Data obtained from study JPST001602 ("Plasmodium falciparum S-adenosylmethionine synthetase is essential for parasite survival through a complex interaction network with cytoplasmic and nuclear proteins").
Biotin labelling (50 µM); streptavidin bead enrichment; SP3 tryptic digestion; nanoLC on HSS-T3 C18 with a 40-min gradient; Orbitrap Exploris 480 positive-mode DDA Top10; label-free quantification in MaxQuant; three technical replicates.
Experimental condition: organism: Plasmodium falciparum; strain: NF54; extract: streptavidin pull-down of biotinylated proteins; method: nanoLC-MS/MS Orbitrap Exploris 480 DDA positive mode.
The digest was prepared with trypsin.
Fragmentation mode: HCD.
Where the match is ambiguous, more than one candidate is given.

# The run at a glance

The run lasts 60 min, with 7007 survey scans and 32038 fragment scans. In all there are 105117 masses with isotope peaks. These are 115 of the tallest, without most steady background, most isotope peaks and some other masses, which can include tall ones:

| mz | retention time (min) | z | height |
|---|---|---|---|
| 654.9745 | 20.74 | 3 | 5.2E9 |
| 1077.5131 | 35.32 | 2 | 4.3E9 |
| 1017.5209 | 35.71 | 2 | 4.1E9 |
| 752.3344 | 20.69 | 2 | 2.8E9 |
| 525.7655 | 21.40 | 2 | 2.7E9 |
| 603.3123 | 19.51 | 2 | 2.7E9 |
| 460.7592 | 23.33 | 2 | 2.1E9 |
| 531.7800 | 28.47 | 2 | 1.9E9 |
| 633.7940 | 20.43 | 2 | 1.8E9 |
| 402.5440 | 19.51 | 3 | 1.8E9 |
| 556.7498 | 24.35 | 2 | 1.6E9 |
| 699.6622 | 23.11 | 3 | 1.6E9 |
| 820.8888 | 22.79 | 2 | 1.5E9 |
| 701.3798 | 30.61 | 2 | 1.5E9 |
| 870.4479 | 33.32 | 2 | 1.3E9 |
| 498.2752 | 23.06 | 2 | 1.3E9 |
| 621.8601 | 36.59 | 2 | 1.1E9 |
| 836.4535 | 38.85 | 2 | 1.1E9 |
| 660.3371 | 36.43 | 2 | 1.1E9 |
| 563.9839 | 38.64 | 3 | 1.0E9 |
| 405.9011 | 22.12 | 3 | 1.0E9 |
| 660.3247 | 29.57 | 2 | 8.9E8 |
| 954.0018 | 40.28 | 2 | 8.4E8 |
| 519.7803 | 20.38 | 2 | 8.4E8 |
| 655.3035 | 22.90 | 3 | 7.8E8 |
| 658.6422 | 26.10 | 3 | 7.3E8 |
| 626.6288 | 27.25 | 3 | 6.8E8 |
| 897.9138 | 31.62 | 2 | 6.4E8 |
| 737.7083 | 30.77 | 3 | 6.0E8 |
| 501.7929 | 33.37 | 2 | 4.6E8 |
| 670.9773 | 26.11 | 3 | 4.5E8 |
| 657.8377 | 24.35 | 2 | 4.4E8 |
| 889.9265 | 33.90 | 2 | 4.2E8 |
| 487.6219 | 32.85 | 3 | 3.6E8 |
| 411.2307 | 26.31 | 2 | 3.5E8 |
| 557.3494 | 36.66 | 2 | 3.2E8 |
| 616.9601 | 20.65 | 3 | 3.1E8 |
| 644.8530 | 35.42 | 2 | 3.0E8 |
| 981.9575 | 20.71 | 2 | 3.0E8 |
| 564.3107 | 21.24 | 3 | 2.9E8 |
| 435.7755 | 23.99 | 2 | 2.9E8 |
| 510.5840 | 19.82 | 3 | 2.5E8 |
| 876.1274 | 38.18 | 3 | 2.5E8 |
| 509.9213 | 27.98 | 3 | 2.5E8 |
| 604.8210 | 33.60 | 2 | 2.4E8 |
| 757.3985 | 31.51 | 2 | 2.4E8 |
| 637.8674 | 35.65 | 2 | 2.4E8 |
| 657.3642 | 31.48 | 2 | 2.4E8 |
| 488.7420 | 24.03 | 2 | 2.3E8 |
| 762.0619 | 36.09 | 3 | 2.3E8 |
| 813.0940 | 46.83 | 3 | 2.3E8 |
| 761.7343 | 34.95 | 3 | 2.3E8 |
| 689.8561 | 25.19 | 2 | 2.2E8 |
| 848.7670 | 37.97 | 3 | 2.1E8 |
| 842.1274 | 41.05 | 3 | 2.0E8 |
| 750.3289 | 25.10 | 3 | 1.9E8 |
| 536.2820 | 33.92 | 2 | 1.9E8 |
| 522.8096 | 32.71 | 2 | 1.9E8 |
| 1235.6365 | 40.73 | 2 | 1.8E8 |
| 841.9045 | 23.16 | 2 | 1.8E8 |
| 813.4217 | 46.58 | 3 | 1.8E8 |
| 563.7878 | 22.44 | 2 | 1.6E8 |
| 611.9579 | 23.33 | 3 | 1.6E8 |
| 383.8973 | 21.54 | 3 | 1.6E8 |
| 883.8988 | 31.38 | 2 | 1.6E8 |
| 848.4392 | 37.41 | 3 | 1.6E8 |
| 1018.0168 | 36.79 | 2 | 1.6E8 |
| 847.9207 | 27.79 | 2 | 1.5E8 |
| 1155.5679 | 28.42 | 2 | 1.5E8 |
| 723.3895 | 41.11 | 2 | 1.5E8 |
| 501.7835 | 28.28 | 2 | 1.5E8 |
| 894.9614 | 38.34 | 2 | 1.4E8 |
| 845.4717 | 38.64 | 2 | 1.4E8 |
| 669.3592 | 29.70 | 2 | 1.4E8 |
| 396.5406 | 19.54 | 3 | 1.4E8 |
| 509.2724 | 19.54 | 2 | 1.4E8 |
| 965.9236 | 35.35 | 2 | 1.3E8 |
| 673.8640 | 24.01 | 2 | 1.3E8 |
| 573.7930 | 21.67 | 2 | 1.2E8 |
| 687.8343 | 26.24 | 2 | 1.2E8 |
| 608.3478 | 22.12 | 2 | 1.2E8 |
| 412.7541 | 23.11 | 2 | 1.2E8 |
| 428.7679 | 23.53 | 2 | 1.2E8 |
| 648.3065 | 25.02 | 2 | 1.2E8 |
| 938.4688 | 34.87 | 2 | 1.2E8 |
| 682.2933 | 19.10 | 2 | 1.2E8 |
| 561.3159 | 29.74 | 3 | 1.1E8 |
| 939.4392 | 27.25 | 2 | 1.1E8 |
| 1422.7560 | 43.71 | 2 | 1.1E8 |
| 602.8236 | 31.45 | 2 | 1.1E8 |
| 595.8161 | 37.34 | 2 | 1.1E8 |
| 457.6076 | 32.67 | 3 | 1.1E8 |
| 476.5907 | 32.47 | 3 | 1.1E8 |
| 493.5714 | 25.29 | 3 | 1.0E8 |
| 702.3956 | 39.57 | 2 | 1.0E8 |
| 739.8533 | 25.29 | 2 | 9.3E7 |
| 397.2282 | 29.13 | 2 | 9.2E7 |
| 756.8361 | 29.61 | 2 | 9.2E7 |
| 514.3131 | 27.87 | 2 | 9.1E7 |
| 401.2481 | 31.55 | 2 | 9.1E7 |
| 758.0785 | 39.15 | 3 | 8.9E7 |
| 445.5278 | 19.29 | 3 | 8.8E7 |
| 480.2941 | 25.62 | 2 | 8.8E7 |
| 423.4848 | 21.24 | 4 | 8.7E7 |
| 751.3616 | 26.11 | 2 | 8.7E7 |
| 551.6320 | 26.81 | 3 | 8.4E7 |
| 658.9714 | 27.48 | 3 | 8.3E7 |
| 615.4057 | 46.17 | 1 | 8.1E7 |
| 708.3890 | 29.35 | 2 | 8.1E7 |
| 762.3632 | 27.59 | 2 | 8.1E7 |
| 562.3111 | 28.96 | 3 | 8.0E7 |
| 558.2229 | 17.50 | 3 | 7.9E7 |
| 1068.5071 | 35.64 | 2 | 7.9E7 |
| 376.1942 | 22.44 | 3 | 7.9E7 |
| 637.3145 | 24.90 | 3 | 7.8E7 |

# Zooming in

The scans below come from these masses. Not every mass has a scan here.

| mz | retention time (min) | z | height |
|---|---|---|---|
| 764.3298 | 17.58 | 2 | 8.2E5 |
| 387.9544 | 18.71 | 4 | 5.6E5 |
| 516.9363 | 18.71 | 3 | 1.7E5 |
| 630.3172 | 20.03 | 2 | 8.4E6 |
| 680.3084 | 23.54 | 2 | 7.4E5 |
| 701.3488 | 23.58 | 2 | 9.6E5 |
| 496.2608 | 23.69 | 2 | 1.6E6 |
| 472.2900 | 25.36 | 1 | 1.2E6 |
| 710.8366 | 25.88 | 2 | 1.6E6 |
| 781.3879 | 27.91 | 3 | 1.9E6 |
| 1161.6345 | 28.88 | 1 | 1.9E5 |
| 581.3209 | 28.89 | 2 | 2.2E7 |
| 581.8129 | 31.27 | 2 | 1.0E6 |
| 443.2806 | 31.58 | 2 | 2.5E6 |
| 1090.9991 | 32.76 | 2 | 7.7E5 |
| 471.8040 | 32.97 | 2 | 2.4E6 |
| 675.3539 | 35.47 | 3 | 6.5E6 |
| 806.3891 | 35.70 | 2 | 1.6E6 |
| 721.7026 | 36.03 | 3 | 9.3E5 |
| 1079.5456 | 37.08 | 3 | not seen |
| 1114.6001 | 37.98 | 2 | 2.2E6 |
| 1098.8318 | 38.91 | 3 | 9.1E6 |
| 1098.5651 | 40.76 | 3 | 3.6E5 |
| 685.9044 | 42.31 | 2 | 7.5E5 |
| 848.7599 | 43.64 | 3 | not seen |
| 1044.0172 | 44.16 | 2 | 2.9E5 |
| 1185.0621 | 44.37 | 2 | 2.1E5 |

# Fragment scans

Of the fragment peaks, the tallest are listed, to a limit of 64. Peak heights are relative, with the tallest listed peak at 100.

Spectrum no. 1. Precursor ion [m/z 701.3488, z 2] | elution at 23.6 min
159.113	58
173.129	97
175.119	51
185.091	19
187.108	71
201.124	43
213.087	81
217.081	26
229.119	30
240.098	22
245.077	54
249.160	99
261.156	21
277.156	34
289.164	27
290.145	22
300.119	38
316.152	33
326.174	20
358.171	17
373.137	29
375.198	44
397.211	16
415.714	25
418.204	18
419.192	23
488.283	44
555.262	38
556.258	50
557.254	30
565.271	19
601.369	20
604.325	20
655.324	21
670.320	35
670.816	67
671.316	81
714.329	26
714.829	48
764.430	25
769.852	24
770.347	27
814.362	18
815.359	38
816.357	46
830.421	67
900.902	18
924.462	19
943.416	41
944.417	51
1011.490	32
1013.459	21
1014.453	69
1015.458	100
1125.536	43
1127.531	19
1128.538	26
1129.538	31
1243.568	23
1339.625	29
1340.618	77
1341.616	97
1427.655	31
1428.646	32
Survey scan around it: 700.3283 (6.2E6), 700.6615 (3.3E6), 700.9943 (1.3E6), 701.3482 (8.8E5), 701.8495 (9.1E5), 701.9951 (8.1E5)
First choice: IYNSC(+57.02)YIINNK, 0.99
Peaks accounted for: [(249.160, "a2"), (375.198, "y3"), (488.283, "y4"), (1125.536, "y9"), (277.156, "b2"), (1011.490, "y8"), (764.430, "y6"), (261.156, "y2"), (601.369, "y5"), (924.462, "y7"), (358.171, "y3-NH3")]

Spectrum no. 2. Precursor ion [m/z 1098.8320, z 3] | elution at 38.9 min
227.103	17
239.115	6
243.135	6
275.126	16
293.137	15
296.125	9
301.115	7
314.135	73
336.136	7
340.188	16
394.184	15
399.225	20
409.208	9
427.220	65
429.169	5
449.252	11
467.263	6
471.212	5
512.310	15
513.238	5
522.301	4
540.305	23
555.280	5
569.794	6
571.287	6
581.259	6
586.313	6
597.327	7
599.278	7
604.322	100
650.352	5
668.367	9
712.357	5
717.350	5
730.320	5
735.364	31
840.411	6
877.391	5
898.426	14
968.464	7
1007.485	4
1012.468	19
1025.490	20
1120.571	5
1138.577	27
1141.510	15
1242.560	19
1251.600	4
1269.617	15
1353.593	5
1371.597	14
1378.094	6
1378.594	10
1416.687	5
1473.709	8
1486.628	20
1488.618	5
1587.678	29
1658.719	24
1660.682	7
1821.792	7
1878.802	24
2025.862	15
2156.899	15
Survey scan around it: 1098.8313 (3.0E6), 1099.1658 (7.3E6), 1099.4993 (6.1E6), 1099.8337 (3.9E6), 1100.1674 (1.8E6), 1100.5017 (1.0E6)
First choice: SPELIGAGDQGIMFGYATDETENYMPLTHH, 0.99
Peaks accounted for: [(604.322, "y5"), (314.135, "b3"), (427.220, "b4"), (735.364, "y6"), (1587.678, "y13"), (1138.577, "b12"), (1878.802, "y16"), (1658.719, "y14"), (540.305, "b5"), (1025.490, "b11"), (1486.628, "y12"), (399.225, "a4"), (1242.560, "y10"), (1012.468, "y8"), (227.103, "int PE"), (275.126, "y2-H2O"), (340.188, "int PEL"), (2025.862, "y17"), (1141.510, "y9"), (394.184, "y3"), (512.310, "a5"), (293.137, "y2"), (1269.617, "b13"), (2156.899, "y18"), (898.426, "y7"), (1371.597, "y11"), (449.252, "int PLTH"), (1378.594, "y25²⁺ M+1"), (668.367, "b7"), (409.208, "b4-H2O"), (296.125, "b3-H2O"), (1473.709, "b15"), (301.115, "int GDQ"), (1821.792, "y15"), (336.136, "int MFG"), (968.464, "b10"), (597.327, "b6"), (243.135, "int EL"), (586.313, "y5-H2O"), (239.115, "int TH"), (840.411, "b9"), (1378.094, "y25²⁺"), (1416.687, "b14"), (650.352, "b7-H2O"), (1120.571, "b12-H2O"), (1353.593, "y11-H2O"), (717.350, "y6-H2O"), (1251.600, "b13-H2O"), (1007.485, "b11-H2O")]

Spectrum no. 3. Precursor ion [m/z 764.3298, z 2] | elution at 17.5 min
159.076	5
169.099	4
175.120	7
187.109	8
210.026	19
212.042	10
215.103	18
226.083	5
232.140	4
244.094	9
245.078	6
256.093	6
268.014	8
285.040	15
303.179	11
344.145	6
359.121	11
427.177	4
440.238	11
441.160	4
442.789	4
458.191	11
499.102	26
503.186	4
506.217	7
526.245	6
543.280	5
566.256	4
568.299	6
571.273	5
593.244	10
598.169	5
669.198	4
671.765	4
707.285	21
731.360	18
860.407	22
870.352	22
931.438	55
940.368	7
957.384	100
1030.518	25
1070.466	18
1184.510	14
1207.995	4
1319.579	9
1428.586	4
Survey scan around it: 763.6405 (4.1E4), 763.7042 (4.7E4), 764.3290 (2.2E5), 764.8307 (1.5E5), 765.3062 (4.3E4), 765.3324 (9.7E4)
First choice: VDENISYNSC(+57.02)GNR, 0.99
Peaks accounted for: [(957.384, "y8"), (870.352, "y7"), (707.285, "y6"), (215.103, "b2"), (1070.466, "y9"), (1184.510, "y10"), (458.191, "b4"), (359.121, "int DEN"), (593.244, "y5"), (244.094, "int EN"), (187.109, "a2"), (506.217, "y4"), (940.368, "y8-NH3"), (175.120, "y1"), (344.145, "b3"), (245.078, "int DE"), (226.083, "int EN-H2O"), (543.280, "a5"), (571.273, "b5"), (441.160, "b4-NH3"), (1428.586, "y12")]

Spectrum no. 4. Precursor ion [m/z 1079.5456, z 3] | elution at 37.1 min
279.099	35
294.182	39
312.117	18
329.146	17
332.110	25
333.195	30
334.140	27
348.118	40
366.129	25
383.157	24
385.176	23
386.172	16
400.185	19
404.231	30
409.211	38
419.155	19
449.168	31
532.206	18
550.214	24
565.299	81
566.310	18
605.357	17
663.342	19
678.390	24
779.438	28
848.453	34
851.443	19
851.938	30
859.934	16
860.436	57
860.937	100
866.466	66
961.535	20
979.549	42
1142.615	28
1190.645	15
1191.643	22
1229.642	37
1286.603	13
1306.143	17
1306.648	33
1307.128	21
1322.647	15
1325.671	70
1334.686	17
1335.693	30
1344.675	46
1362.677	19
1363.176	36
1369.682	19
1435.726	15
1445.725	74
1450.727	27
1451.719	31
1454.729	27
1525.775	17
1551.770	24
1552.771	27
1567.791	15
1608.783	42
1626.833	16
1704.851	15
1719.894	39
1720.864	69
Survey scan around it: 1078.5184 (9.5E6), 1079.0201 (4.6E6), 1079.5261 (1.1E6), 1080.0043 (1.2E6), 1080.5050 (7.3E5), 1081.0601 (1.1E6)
First choice: QAEAILSNQEYTLAHLEPPDSLEAAEAGIR, 0.90
Peaks accounted for: [(1445.725, "y27-H2O²⁺"), (1325.671, "y13"), (1363.176, "y25²⁺ M+1"), (1306.648, "y24²⁺ M+1"), (1454.729, "y14"), (383.157, "b4-NH3"), (1362.677, "y25²⁺"), (663.342, "y13²⁺"), (400.185, "b4"), (312.117, "b3-NH3"), (1306.143, "y24²⁺"), (329.146, "b3"), (1704.851, "y16"), (1567.791, "y15")]
Probably co-isolated: FADDTYTDSYISTIGVDFK (2+), giving y2 294.182, b3 334.140, y3 409.211, b4 449.168, b5 550.214, y5 565.299, y8 866.466, y9 979.549, y10 1142.615, y11 1229.642, y12 1344.675, y14 1608.783

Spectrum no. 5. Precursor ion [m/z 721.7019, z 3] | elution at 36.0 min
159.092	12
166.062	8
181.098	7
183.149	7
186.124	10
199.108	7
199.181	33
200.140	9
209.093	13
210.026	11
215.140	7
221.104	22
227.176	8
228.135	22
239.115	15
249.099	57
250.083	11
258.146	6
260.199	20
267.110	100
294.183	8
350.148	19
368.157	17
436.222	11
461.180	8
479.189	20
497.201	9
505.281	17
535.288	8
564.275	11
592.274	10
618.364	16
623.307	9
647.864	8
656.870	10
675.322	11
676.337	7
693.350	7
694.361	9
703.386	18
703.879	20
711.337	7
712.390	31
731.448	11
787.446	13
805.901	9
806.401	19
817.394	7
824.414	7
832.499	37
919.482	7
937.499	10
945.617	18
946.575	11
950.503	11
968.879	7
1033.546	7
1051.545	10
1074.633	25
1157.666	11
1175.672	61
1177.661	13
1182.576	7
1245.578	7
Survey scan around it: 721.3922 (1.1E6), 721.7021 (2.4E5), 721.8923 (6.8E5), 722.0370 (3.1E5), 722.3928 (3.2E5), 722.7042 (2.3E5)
First choice: EPINVFNGDNIYHYVLQK, 0.60
Peaks accounted for: [(787.446, "y6"), (209.093, "b2-H2O"), (950.503, "y7"), (436.222, "b4-H2O"), (805.901, "y13²⁺"), (535.288, "b5-H2O"), (199.108, "a2"), (258.146, "y2-NH3")]
Probably co-isolated: EHTEITILNMLK (2+), giving y2 260.199, b2 267.110, b3 368.157, b4 497.201, y4 505.281, y5 618.364, y6 731.448, b7 824.414, y7 832.499, b8 937.499, b9 1051.545, y10 1175.672, b10 1182.576

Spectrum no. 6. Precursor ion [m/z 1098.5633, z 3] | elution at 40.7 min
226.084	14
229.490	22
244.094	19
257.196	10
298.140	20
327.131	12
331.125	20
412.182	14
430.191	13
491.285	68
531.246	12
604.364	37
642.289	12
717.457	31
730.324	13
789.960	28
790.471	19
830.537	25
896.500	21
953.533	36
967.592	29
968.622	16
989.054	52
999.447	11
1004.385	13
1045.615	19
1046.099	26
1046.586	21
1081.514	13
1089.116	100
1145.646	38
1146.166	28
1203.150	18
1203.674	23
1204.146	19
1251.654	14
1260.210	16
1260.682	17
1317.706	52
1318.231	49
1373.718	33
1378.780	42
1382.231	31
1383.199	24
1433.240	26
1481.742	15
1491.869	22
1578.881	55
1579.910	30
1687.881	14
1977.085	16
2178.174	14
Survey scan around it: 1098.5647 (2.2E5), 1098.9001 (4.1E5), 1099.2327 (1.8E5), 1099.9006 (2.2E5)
First choice: VSENTEDNDISLANNVSLGK(+226.08)HLLIGSSLK, 0.90
Peaks accounted for: [(1089.116, "y19²⁺"), (491.285, "y5"), (1578.881, "y13"), (989.054, "y17²⁺"), (1317.706, "y23²⁺"), (1378.780, "y11"), (1145.646, "y20²⁺"), (604.364, "y6"), (953.533, "y16²⁺"), (1373.718, "y24-NH3²⁺"), (717.457, "y7"), (1382.231, "y24²⁺"), (967.592, "y9"), (789.960, "y13²⁺"), (830.537, "y8"), (1491.869, "y12"), (896.500, "y15²⁺"), (298.140, "b3-H2O"), (331.125, "int SEN"), (244.094, "int EN"), (1203.150, "y21²⁺"), (1260.210, "y22²⁺"), (1977.085, "y17"), (412.182, "b4-H2O"), (1251.654, "y22-NH3²⁺"), (226.084, "int EN-H2O"), (1004.385, "b9"), (430.191, "b4"), (531.246, "b5")]

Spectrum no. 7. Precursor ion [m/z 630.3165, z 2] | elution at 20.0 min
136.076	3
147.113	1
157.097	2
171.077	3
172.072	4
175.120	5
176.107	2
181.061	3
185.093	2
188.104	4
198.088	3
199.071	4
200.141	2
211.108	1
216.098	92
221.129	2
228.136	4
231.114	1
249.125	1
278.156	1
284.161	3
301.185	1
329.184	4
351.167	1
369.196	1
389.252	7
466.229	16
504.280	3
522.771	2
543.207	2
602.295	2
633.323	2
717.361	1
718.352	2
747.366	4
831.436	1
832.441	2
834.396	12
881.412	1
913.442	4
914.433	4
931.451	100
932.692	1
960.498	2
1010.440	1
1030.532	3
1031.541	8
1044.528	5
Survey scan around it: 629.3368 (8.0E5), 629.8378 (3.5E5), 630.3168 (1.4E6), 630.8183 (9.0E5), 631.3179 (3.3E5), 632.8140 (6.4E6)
First choice: TNIPSNEDLTR, 0.99
Peaks accounted for: [(931.451, "y8"), (216.098, "b2"), (466.229, "y8²⁺"), (834.396, "y7"), (389.252, "y3"), (1044.528, "y9"), (175.120, "y1"), (747.366, "y6"), (329.184, "b3"), (188.104, "a2"), (199.071, "b2-NH3"), (913.442, "y8-H2O"), (228.136, "int NI"), (198.088, "b2-H2O"), (504.280, "y4"), (157.097, "int PS-CO"), (522.771, "y9²⁺"), (543.207, "int PSNED"), (200.141, "int NI-CO"), (185.093, "int PS"), (633.323, "y5"), (301.185, "a3")]

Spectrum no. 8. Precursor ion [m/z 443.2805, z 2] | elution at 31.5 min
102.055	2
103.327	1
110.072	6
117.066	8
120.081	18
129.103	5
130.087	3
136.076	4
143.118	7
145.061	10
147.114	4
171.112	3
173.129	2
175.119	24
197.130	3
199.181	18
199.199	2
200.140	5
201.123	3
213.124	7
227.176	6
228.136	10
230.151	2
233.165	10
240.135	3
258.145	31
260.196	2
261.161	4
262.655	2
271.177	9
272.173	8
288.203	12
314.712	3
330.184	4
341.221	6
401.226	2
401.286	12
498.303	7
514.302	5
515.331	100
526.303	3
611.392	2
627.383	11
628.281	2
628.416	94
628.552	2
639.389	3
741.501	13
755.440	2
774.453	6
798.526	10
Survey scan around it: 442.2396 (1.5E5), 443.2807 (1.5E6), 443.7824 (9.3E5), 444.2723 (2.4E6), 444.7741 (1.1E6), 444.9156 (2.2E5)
First choice: SGLINIIR, 0.99
Peaks accounted for: [(515.331, "y4"), (628.416, "y5"), (258.145, "b3"), (175.119, "y1"), (199.181, "int LI-CO"), (741.501, "y6"), (288.203, "y2"), (401.286, "y3"), (228.136, "int IN"), (145.061, "b2"), (798.526, "y7"), (271.177, "y2-NH3"), (117.066, "a2"), (498.303, "y4-NH3"), (143.118, "int GL-CO"), (227.176, "int LI"), (341.221, "int LIN"), (200.140, "int IN-CO"), (314.712, "y5²⁺"), (171.112, "int GL"), (240.135, "b3-H2O"), (230.151, "a3"), (611.392, "y5-NH3")]

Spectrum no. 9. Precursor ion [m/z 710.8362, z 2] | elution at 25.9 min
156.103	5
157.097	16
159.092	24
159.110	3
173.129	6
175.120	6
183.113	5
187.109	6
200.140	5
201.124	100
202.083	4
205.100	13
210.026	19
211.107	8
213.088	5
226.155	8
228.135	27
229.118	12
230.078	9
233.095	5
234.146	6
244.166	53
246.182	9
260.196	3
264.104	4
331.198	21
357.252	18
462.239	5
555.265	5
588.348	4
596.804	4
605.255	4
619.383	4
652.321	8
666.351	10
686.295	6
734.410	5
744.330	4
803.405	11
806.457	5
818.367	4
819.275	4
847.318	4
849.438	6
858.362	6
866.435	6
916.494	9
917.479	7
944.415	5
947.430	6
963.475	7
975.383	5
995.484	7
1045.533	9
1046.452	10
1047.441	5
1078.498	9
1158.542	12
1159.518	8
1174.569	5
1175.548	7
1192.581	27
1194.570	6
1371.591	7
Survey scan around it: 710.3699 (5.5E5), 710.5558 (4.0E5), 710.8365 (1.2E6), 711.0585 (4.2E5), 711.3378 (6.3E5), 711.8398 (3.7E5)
First choice: DINDNDDYVLPK, 0.99
Peaks accounted for: [(201.124, "a2"), (244.166, "y2"), (357.252, "y3"), (229.118, "b2"), (1078.498, "y9"), (211.107, "b2-H2O"), (226.155, "y2-H2O"), (963.475, "y8"), (849.438, "y7"), (734.410, "y6"), (619.383, "y5")]
Probably co-isolated: VQFELHYQEVK (2+), giving b2 228.135, y2 246.182, y5 666.351, y6 803.405, y7 916.494, y8 1045.533

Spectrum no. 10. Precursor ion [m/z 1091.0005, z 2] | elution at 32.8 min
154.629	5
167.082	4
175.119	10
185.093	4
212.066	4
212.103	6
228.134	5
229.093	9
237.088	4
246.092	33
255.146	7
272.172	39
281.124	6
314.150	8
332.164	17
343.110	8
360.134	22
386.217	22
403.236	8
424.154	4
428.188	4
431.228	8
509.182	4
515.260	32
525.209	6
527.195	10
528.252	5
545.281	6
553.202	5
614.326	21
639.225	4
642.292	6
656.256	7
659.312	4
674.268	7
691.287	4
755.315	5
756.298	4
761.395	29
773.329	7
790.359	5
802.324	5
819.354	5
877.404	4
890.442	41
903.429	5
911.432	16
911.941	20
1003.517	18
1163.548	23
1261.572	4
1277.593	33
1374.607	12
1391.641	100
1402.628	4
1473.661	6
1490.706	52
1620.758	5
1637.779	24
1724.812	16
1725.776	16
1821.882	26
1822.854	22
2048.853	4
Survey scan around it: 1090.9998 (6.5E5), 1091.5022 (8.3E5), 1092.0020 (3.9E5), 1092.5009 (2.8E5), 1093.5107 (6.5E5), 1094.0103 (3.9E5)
First choice: MNNPSFVNNC(+57.02)IEFVENPR, 0.99
Peaks accounted for: [(1391.641, "y11"), (1490.706, "y12"), (890.442, "y7"), (272.172, "y2"), (246.092, "b2"), (1277.593, "y10"), (515.260, "y4"), (761.395, "y6"), (1821.882, "y15"), (1637.779, "y13"), (1163.548, "y9"), (360.134, "b3"), (386.217, "y3"), (614.326, "y5"), (911.941, "y15²⁺ M+1"), (1003.517, "y8"), (911.432, "y15²⁺"), (1724.812, "y14"), (1374.607, "y11-NH3"), (175.119, "y1"), (527.195, "b5-NH3"), (229.093, "int NN"), (431.228, "int PSFV"), (343.110, "b3-NH3"), (773.329, "b7-NH3"), (255.146, "y2-NH3"), (674.268, "b6-NH3"), (1473.661, "y12-NH3"), (212.103, "int NP"), (790.359, "b7"), (1620.758, "y13-NH3"), (185.093, "int PS"), (659.312, "int PSFVNN"), (167.082, "int PS-H2O"), (691.287, "b6")]

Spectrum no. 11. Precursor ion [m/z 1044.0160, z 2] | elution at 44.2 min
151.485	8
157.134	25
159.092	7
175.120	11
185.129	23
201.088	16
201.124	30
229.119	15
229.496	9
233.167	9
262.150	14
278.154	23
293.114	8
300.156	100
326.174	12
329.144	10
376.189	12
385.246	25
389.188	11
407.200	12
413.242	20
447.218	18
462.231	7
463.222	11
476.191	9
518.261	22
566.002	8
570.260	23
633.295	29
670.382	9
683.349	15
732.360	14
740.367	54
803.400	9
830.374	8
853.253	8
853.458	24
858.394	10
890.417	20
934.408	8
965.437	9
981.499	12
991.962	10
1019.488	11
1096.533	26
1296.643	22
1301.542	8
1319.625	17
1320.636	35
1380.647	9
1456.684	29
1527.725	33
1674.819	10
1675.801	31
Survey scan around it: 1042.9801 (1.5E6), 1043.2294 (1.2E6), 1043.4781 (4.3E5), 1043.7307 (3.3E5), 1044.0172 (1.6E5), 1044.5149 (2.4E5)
First choice: AIDIFAC(+57.02)SLDQIGLYEMK, 0.99
Peaks accounted for: [(300.156, "b3"), (740.367, "y6"), (1527.725, "y13"), (201.124, "int SL"), (1456.684, "y12"), (1096.533, "y9"), (385.246, "a4"), (157.134, "a2"), (853.458, "y7"), (278.154, "y2"), (570.260, "y4"), (185.129, "b2"), (1296.643, "y11"), (413.242, "b4"), (229.119, "int ID"), (683.349, "y5"), (376.189, "int DIF"), (981.499, "y8"), (407.200, "y3"), (389.188, "y3-H2O"), (463.222, "int GLYE"), (1674.819, "y14"), (293.114, "int YE")]

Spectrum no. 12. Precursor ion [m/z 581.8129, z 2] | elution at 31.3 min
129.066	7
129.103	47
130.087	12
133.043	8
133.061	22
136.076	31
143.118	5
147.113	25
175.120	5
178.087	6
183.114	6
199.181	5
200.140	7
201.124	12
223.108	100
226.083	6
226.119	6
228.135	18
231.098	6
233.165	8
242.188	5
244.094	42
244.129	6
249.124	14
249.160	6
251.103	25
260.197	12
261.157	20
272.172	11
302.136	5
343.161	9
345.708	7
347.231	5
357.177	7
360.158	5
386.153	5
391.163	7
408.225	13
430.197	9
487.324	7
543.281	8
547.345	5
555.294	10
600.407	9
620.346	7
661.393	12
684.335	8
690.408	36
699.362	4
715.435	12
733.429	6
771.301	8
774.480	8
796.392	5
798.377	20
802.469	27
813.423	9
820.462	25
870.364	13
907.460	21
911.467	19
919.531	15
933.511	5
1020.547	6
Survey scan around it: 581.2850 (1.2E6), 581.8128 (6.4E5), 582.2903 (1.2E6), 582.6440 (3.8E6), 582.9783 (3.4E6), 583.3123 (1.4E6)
First choice: N(+0.98)QVSLTC(+57.02)LVK, 0.80; NQ(+0.98)VSLTC(+57.02)LVK, 0.15
The site of the modification is ambiguous.
Peaks accounted for, assuming the first: [(129.103, "y1-H2O"), (244.094, "b2"), (147.113, "y1"), (820.462, "y7"), (919.531, "y8"), (130.087, "y1-NH3"), (430.197, "b4"), (343.161, "b3"), (543.281, "b5"), (133.043, "C(cam) immonium"), (620.346, "y5"), (226.083, "b2-H2O"), (733.429, "y6")]

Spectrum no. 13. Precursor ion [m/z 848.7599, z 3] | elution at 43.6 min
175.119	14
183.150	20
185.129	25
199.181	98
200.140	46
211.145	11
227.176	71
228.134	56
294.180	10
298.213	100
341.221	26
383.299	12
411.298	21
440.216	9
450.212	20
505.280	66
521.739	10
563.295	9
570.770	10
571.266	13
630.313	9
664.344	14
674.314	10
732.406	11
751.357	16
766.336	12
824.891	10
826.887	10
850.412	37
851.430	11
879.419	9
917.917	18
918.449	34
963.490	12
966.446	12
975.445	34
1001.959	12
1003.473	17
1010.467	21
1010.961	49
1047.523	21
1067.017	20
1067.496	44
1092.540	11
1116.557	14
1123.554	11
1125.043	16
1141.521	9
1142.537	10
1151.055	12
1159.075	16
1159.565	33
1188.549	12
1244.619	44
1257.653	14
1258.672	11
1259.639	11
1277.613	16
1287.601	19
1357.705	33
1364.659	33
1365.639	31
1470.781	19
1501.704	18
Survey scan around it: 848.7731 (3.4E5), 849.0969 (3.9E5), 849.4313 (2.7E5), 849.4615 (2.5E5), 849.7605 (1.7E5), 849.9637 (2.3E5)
First choice: VPSSEEHIFNFPIEWNIPNFK, 0.90
Peaks accounted for: [(505.280, "y4"), (1047.523, "y8"), (1287.601, "b11"), (1257.653, "y10"), (766.336, "b7"), (851.430, "a8"), (732.406, "y6"), (294.180, "y2"), (570.770, "b10²⁺"), (879.419, "b8"), (440.216, "b8²⁺")]
Probably co-isolated: LIALLANGEFHSGEQLGETLGMSR (3+), giving y1 175.119, b2 227.176, b3 298.213, b4 411.298, y4 450.212, y5 563.295, y6 664.344, y8 850.412, y9 963.490, y12 1277.613, y14 1501.704

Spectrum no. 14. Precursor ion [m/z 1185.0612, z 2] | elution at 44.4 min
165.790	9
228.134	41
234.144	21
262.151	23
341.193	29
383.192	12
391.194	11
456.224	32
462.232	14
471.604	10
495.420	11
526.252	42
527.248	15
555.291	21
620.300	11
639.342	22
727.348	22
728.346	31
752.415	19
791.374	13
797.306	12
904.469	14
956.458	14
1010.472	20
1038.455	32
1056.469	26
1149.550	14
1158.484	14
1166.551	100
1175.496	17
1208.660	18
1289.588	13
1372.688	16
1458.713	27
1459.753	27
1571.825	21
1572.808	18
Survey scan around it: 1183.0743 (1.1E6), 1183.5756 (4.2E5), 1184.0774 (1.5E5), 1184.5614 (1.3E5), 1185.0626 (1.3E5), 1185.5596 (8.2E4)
First choice: INMDC(+57.02)YLSYDDLLLLYESK selected as M+1, 0.90
Peaks accounted for: [(526.252, "y4"), (228.134, "b2"), (1458.713, "y12"), (639.342, "y5"), (234.144, "y2"), (1571.825, "y13"), (752.415, "y6"), (1208.660, "y10"), (527.248, "int YLSY"), (797.306, "b6")]

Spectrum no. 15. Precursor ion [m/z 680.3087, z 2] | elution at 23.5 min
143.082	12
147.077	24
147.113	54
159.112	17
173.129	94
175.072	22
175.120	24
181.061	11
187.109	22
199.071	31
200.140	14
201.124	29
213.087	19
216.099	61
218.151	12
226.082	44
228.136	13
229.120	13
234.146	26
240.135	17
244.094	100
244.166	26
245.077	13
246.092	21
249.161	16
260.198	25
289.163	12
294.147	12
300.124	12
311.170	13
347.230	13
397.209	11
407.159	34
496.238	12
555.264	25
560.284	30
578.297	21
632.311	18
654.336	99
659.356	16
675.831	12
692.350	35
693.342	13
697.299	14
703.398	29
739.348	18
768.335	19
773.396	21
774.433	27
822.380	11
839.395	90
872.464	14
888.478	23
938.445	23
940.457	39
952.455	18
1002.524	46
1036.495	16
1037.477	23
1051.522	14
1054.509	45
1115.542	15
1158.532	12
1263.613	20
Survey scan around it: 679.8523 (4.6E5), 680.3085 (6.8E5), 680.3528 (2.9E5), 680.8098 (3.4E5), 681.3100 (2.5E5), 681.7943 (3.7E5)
First choice: SSMNTFNC(+57.02)ALSK, 0.99
Peaks accounted for: [(147.113, "y1"), (1054.509, "y9"), (940.457, "y8"), (692.350, "y6"), (560.284, "y5-H2O"), (234.146, "y2"), (147.077, "a2"), (1037.477, "y9-NH3"), (175.072, "b2"), (578.297, "y5"), (1036.495, "y9-H2O"), (347.230, "y3"), (822.380, "y7-NH3")]

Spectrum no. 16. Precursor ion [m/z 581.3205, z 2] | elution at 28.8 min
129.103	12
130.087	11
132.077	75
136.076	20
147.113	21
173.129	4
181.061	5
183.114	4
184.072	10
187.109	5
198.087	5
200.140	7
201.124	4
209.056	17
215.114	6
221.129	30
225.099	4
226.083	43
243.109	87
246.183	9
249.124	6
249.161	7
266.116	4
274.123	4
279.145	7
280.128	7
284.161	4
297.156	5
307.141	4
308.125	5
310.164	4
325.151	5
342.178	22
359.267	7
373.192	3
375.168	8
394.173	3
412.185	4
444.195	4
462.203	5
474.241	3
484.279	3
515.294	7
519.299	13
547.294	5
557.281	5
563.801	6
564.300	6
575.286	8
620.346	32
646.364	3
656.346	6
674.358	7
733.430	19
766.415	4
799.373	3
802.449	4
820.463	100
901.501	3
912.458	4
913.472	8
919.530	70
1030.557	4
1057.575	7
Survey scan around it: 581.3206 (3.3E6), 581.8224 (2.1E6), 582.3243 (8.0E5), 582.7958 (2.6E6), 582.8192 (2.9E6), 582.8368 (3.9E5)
First choice: NQVSLTC(+57.02)LVK, 0.99
Peaks accounted for: [(820.463, "y7"), (243.109, "b2"), (919.530, "y8"), (226.083, "b2-NH3"), (620.346, "y5"), (342.178, "b3"), (147.113, "y1"), (733.430, "y6"), (519.299, "y4"), (129.103, "y1-H2O"), (130.087, "y1-NH3"), (246.183, "y2"), (375.168, "int LTC(+57.02)"), (515.294, "y9-H2O²⁺"), (359.267, "y3"), (215.114, "a2"), (325.151, "b3-NH3"), (462.203, "int SLTC(+57.02)"), (187.109, "int VS"), (201.124, "int SL"), (225.099, "b2-H2O"), (173.129, "int SL-CO"), (274.123, "int C(+57.02)L"), (183.114, "int SL-H2O"), (1030.557, "y9-NH3"), (412.185, "b4-NH3"), (802.449, "y7-H2O"), (373.192, "int C(+57.02)LV"), (474.241, "int TC(+57.02)LV")]

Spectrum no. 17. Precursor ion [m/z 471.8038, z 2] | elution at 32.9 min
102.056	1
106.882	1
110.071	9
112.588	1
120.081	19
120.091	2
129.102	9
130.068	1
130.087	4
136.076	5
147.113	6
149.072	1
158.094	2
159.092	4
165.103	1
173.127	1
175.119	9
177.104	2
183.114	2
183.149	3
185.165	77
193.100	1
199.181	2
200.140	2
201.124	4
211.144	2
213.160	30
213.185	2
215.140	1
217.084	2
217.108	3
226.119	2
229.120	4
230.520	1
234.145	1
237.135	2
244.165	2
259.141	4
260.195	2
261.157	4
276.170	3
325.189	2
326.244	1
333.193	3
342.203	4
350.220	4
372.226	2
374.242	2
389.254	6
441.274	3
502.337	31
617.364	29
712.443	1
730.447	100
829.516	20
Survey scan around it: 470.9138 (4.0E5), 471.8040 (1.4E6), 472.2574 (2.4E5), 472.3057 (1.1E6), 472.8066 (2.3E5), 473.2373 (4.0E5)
First choice: IVLDIITR, 0.99
Peaks accounted for: [(730.447, "y6"), (185.165, "a2"), (502.337, "y4"), (213.160, "b2"), (617.364, "y5"), (829.516, "y7"), (175.119, "y1"), (389.254, "y3"), (342.203, "int LDI"), (259.141, "y2-NH3"), (229.120, "int LD"), (201.124, "int LD-CO"), (441.274, "b4"), (276.170, "y2"), (372.226, "y3-NH3"), (158.094, "y1-NH3"), (215.140, "int IT"), (712.443, "y6-H2O"), (326.244, "b3")]

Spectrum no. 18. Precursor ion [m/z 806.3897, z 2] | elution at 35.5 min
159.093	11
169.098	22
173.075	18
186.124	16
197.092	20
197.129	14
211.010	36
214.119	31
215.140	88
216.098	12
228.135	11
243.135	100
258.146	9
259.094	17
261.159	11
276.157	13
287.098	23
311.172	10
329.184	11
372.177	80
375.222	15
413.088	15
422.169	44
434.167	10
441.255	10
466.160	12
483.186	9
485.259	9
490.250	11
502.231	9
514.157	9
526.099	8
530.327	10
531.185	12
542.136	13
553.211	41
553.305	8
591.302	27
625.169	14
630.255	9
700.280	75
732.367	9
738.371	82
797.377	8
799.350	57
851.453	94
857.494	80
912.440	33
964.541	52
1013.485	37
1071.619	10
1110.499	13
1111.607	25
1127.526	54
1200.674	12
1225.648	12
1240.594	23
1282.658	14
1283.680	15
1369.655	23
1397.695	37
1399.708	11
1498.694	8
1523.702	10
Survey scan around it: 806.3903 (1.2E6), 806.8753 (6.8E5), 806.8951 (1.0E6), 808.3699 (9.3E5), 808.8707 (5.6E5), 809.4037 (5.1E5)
First choice: IEEINTLVFMC(+57.02)DK, 0.90
Peaks accounted for: [(243.135, "b2"), (215.140, "a2"), (372.177, "b3"), (700.280, "y5"), (799.350, "y6"), (1127.526, "y9"), (422.169, "y3"), (553.211, "y4"), (1013.485, "y8"), (912.440, "y7"), (1240.594, "y10"), (1369.655, "y11"), (259.094, "int EE"), (1110.499, "y9-NH3"), (216.098, "int NT"), (329.184, "int INT"), (228.135, "int IN"), (311.172, "int INT-H2O"), (485.259, "b4"), (1498.694, "y12")]
Probably co-isolated: VNNGNFIIFTDVEK (2+), giving b2 214.119, y2 276.157, y3 375.222, y4 490.250, y5 591.302, y6 738.371, y7 851.453, y8 964.541, y9 1111.607, y10 1225.648

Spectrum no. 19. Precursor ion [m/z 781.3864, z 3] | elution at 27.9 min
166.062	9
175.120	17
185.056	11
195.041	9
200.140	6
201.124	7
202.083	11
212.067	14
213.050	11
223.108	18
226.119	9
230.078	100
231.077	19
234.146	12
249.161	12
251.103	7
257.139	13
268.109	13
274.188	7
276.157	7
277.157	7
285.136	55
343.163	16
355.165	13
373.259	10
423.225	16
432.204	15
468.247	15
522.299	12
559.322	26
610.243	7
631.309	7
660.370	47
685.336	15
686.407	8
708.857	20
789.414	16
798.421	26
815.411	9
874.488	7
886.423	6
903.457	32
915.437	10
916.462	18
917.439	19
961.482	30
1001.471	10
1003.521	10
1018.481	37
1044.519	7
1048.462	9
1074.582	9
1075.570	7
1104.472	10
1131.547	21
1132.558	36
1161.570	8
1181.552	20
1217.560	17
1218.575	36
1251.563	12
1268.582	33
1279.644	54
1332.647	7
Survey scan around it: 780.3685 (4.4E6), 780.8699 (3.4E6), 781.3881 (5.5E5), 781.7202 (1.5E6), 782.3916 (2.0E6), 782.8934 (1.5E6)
First choice: MAKPQEIYISYDNETGEVVR, 0.99
Peaks accounted for: [(660.370, "y6"), (1018.481, "y9"), (1268.582, "y11"), (903.457, "y8"), (961.482, "b8"), (798.421, "b7"), (559.322, "y5"), (1181.552, "y10"), (175.120, "y1"), (789.414, "y7"), (685.336, "b6"), (468.247, "int PQEI"), (355.165, "int PQE"), (1251.563, "y11-NH3"), (373.259, "y3"), (274.188, "y2"), (631.309, "int PQEIY"), (886.423, "y8-NH3")]

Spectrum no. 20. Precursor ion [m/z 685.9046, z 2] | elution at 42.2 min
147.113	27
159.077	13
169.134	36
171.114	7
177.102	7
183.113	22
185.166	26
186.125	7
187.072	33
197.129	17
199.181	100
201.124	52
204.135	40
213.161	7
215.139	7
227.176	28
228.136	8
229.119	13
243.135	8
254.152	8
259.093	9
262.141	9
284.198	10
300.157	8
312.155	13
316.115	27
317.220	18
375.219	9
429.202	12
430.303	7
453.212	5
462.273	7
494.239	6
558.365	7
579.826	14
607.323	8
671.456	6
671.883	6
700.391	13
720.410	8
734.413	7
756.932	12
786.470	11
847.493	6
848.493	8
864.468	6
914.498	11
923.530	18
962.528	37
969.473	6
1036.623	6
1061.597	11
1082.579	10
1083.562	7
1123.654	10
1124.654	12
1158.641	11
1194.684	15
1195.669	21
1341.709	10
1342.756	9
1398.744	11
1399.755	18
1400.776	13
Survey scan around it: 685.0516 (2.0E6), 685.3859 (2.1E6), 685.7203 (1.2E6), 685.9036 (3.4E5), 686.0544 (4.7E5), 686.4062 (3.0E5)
First choice: IVPVDITLELMK, 0.99
Peaks accounted for: [(962.528, "y8"), (147.113, "y1"), (185.166, "a2"), (579.826, "y10²⁺"), (1061.597, "y9"), (1158.641, "y10"), (734.413, "y6"), (213.161, "b2"), (847.493, "y7")]
Probably co-isolated: ILGEELGFASLHDLQLLGK (3+), giving y2 204.135, b2 227.176, b3 284.198, y3 317.220, y4 430.303, y5 558.365, y7 786.470, y8 923.530, y9 1036.623, y10 1123.654, y11 1194.684

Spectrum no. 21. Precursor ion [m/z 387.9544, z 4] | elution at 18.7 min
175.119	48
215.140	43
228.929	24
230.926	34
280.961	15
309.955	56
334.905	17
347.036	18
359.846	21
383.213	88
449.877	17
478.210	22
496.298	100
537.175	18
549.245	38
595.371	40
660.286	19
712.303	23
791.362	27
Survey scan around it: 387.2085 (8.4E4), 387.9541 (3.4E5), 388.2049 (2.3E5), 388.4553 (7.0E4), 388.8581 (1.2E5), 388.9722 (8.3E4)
First choice: IEPHDQAYVIAHR, 0.90
Peaks accounted for: [(496.298, "y4"), (383.213, "y3"), (175.119, "y1"), (215.140, "a2"), (595.371, "y5"), (791.362, "b7"), (712.303, "int PHDQAY")]

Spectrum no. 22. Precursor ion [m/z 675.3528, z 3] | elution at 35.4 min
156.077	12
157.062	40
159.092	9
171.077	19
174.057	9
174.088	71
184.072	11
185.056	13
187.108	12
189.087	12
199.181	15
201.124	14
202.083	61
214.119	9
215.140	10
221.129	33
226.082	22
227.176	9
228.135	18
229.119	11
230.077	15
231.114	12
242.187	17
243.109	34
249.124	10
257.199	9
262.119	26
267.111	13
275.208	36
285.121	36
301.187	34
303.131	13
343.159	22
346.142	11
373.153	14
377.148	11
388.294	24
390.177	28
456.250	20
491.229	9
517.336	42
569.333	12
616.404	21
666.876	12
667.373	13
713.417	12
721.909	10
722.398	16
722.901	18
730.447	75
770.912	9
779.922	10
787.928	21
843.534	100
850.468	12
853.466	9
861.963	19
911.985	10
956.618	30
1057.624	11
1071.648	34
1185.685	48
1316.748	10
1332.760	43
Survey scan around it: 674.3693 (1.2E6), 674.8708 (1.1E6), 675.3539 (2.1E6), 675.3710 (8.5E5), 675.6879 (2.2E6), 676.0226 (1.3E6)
First choice: NSTFNQFNDILNVELKK, 0.99
Peaks accounted for: [(843.534, "y7"), (730.447, "y6"), (174.088, "a2"), (202.083, "b2"), (1185.685, "y10"), (1332.760, "y11"), (517.336, "y4"), (285.121, "b3-H2O"), (275.208, "y2"), (243.109, "int NQ"), (1071.648, "y9"), (221.129, "int TF-CO"), (956.618, "y8"), (390.177, "int FNQ"), (262.119, "int FN"), (388.294, "y3"), (787.928, "y13²⁺"), (616.404, "y5"), (456.250, "int NDIL"), (171.077, "int ST-H2O"), (228.135, "int LN"), (722.901, "y12-NH3²⁺ M+1"), (242.187, "int LK"), (722.398, "y12-NH3²⁺"), (199.181, "int IL-CO"), (230.077, "int ND"), (201.124, "int DI-CO"), (667.373, "y11²⁺ M+1"), (303.131, "b3"), (185.056, "b2-NH3"), (189.087, "int ST"), (713.417, "y6-NH3"), (666.876, "y11²⁺"), (231.114, "int TF-H2O"), (229.119, "int DI"), (184.072, "b2-H2O"), (377.148, "int FND"), (911.985, "y15²⁺"), (249.124, "int TF"), (721.909, "y12-H2O²⁺"), (227.176, "int IL"), (214.119, "int NV"), (257.199, "y2-H2O"), (491.229, "int TFNQ")]

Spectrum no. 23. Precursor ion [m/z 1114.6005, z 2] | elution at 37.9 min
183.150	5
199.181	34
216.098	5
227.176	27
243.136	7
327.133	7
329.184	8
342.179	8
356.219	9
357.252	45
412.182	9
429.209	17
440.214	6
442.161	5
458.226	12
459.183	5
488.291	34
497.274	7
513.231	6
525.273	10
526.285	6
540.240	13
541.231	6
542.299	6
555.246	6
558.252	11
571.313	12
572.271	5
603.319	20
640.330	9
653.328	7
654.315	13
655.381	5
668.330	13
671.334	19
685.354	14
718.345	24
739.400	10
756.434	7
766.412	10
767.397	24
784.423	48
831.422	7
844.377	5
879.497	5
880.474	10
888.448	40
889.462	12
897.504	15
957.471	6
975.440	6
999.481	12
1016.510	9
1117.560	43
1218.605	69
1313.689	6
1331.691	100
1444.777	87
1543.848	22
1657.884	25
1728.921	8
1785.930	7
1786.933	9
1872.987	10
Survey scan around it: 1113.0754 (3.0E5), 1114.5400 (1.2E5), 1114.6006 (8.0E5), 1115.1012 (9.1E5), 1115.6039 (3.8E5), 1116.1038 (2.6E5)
First choice: ILESGANVILTTQGIDDMPLK, 0.99
Peaks accounted for: [(1331.691, "y12"), (1444.777, "y13"), (1218.605, "y11"), (784.423, "b8"), (357.252, "y3"), (1117.560, "y10"), (888.448, "y8"), (488.291, "y4"), (199.181, "a2"), (227.176, "b2"), (1657.884, "y15"), (767.397, "b8-NH3"), (718.345, "y6"), (1543.848, "y14"), (603.319, "y5"), (897.504, "b9"), (685.354, "b7"), (668.330, "b7-NH3"), (571.313, "b6"), (999.481, "y9-NH3"), (766.412, "b8-H2O"), (1872.987, "y18"), (880.474, "b9-NH3"), (356.219, "b3"), (1786.933, "y17 M+1"), (1016.510, "y9"), (342.179, "int GANV"), (1728.921, "y16"), (243.136, "int LE"), (1785.930, "y17"), (1313.689, "y12-H2O"), (216.098, "int SGA"), (879.497, "b9-H2O")]

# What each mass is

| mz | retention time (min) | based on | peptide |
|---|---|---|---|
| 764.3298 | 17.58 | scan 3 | VDENISYNSC(+57.02)GNR |
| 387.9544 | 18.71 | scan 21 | IEPHDQAYVIAHR |
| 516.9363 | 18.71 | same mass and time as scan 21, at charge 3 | IEPHDQAYVIAHR |
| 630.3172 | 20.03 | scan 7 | TNIPSNEDLTR |
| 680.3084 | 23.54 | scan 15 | SSMNTFNC(+57.02)ALSK |
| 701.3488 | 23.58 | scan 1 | IYNSC(+57.02)YIINNK |
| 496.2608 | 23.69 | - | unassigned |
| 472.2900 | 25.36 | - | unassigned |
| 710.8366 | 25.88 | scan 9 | DINDNDDYVLPK |
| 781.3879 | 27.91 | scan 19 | MAKPQEIYISYDNETGEVVR |
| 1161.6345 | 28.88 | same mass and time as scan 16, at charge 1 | NQVSLTC(+57.02)LVK |
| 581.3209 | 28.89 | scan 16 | NQVSLTC(+57.02)LVK |
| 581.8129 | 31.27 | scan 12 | N(+0.98)QVSLTC(+57.02)LVK (site uncertain) |
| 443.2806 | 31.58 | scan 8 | SGLINIIR |
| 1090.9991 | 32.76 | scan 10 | MNNPSFVNNC(+57.02)IEFVENPR |
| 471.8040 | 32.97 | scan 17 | IVLDIITR |
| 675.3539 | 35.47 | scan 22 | NSTFNQFNDILNVELKK |
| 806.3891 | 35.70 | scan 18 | IEEINTLVFMC(+57.02)DK |
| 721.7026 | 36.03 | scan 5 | EPINVFNGDNIYHYVLQK (uncertain) |
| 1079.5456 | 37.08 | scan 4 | QAEAILSNQEYTLAHLEPPDSLEAAEAGIR |
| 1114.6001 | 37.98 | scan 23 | ILESGANVILTTQGIDDMPLK |
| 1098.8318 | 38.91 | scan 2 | SPELIGAGDQGIMFGYATDETENYMPLTHH |
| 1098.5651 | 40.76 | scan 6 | VSENTEDNDISLANNVSLGK(+226.08)HLLIGSSLK |
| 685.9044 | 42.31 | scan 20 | IVPVDITLELMK |
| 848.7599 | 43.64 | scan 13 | VPSSEEHIFNFPIEWNIPNFK |
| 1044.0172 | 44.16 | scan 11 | AIDIFAC(+57.02)SLDQIGLYEMK |
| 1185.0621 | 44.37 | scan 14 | INMDC(+57.02)YLSYDDLLLLYESK selected as M+1 |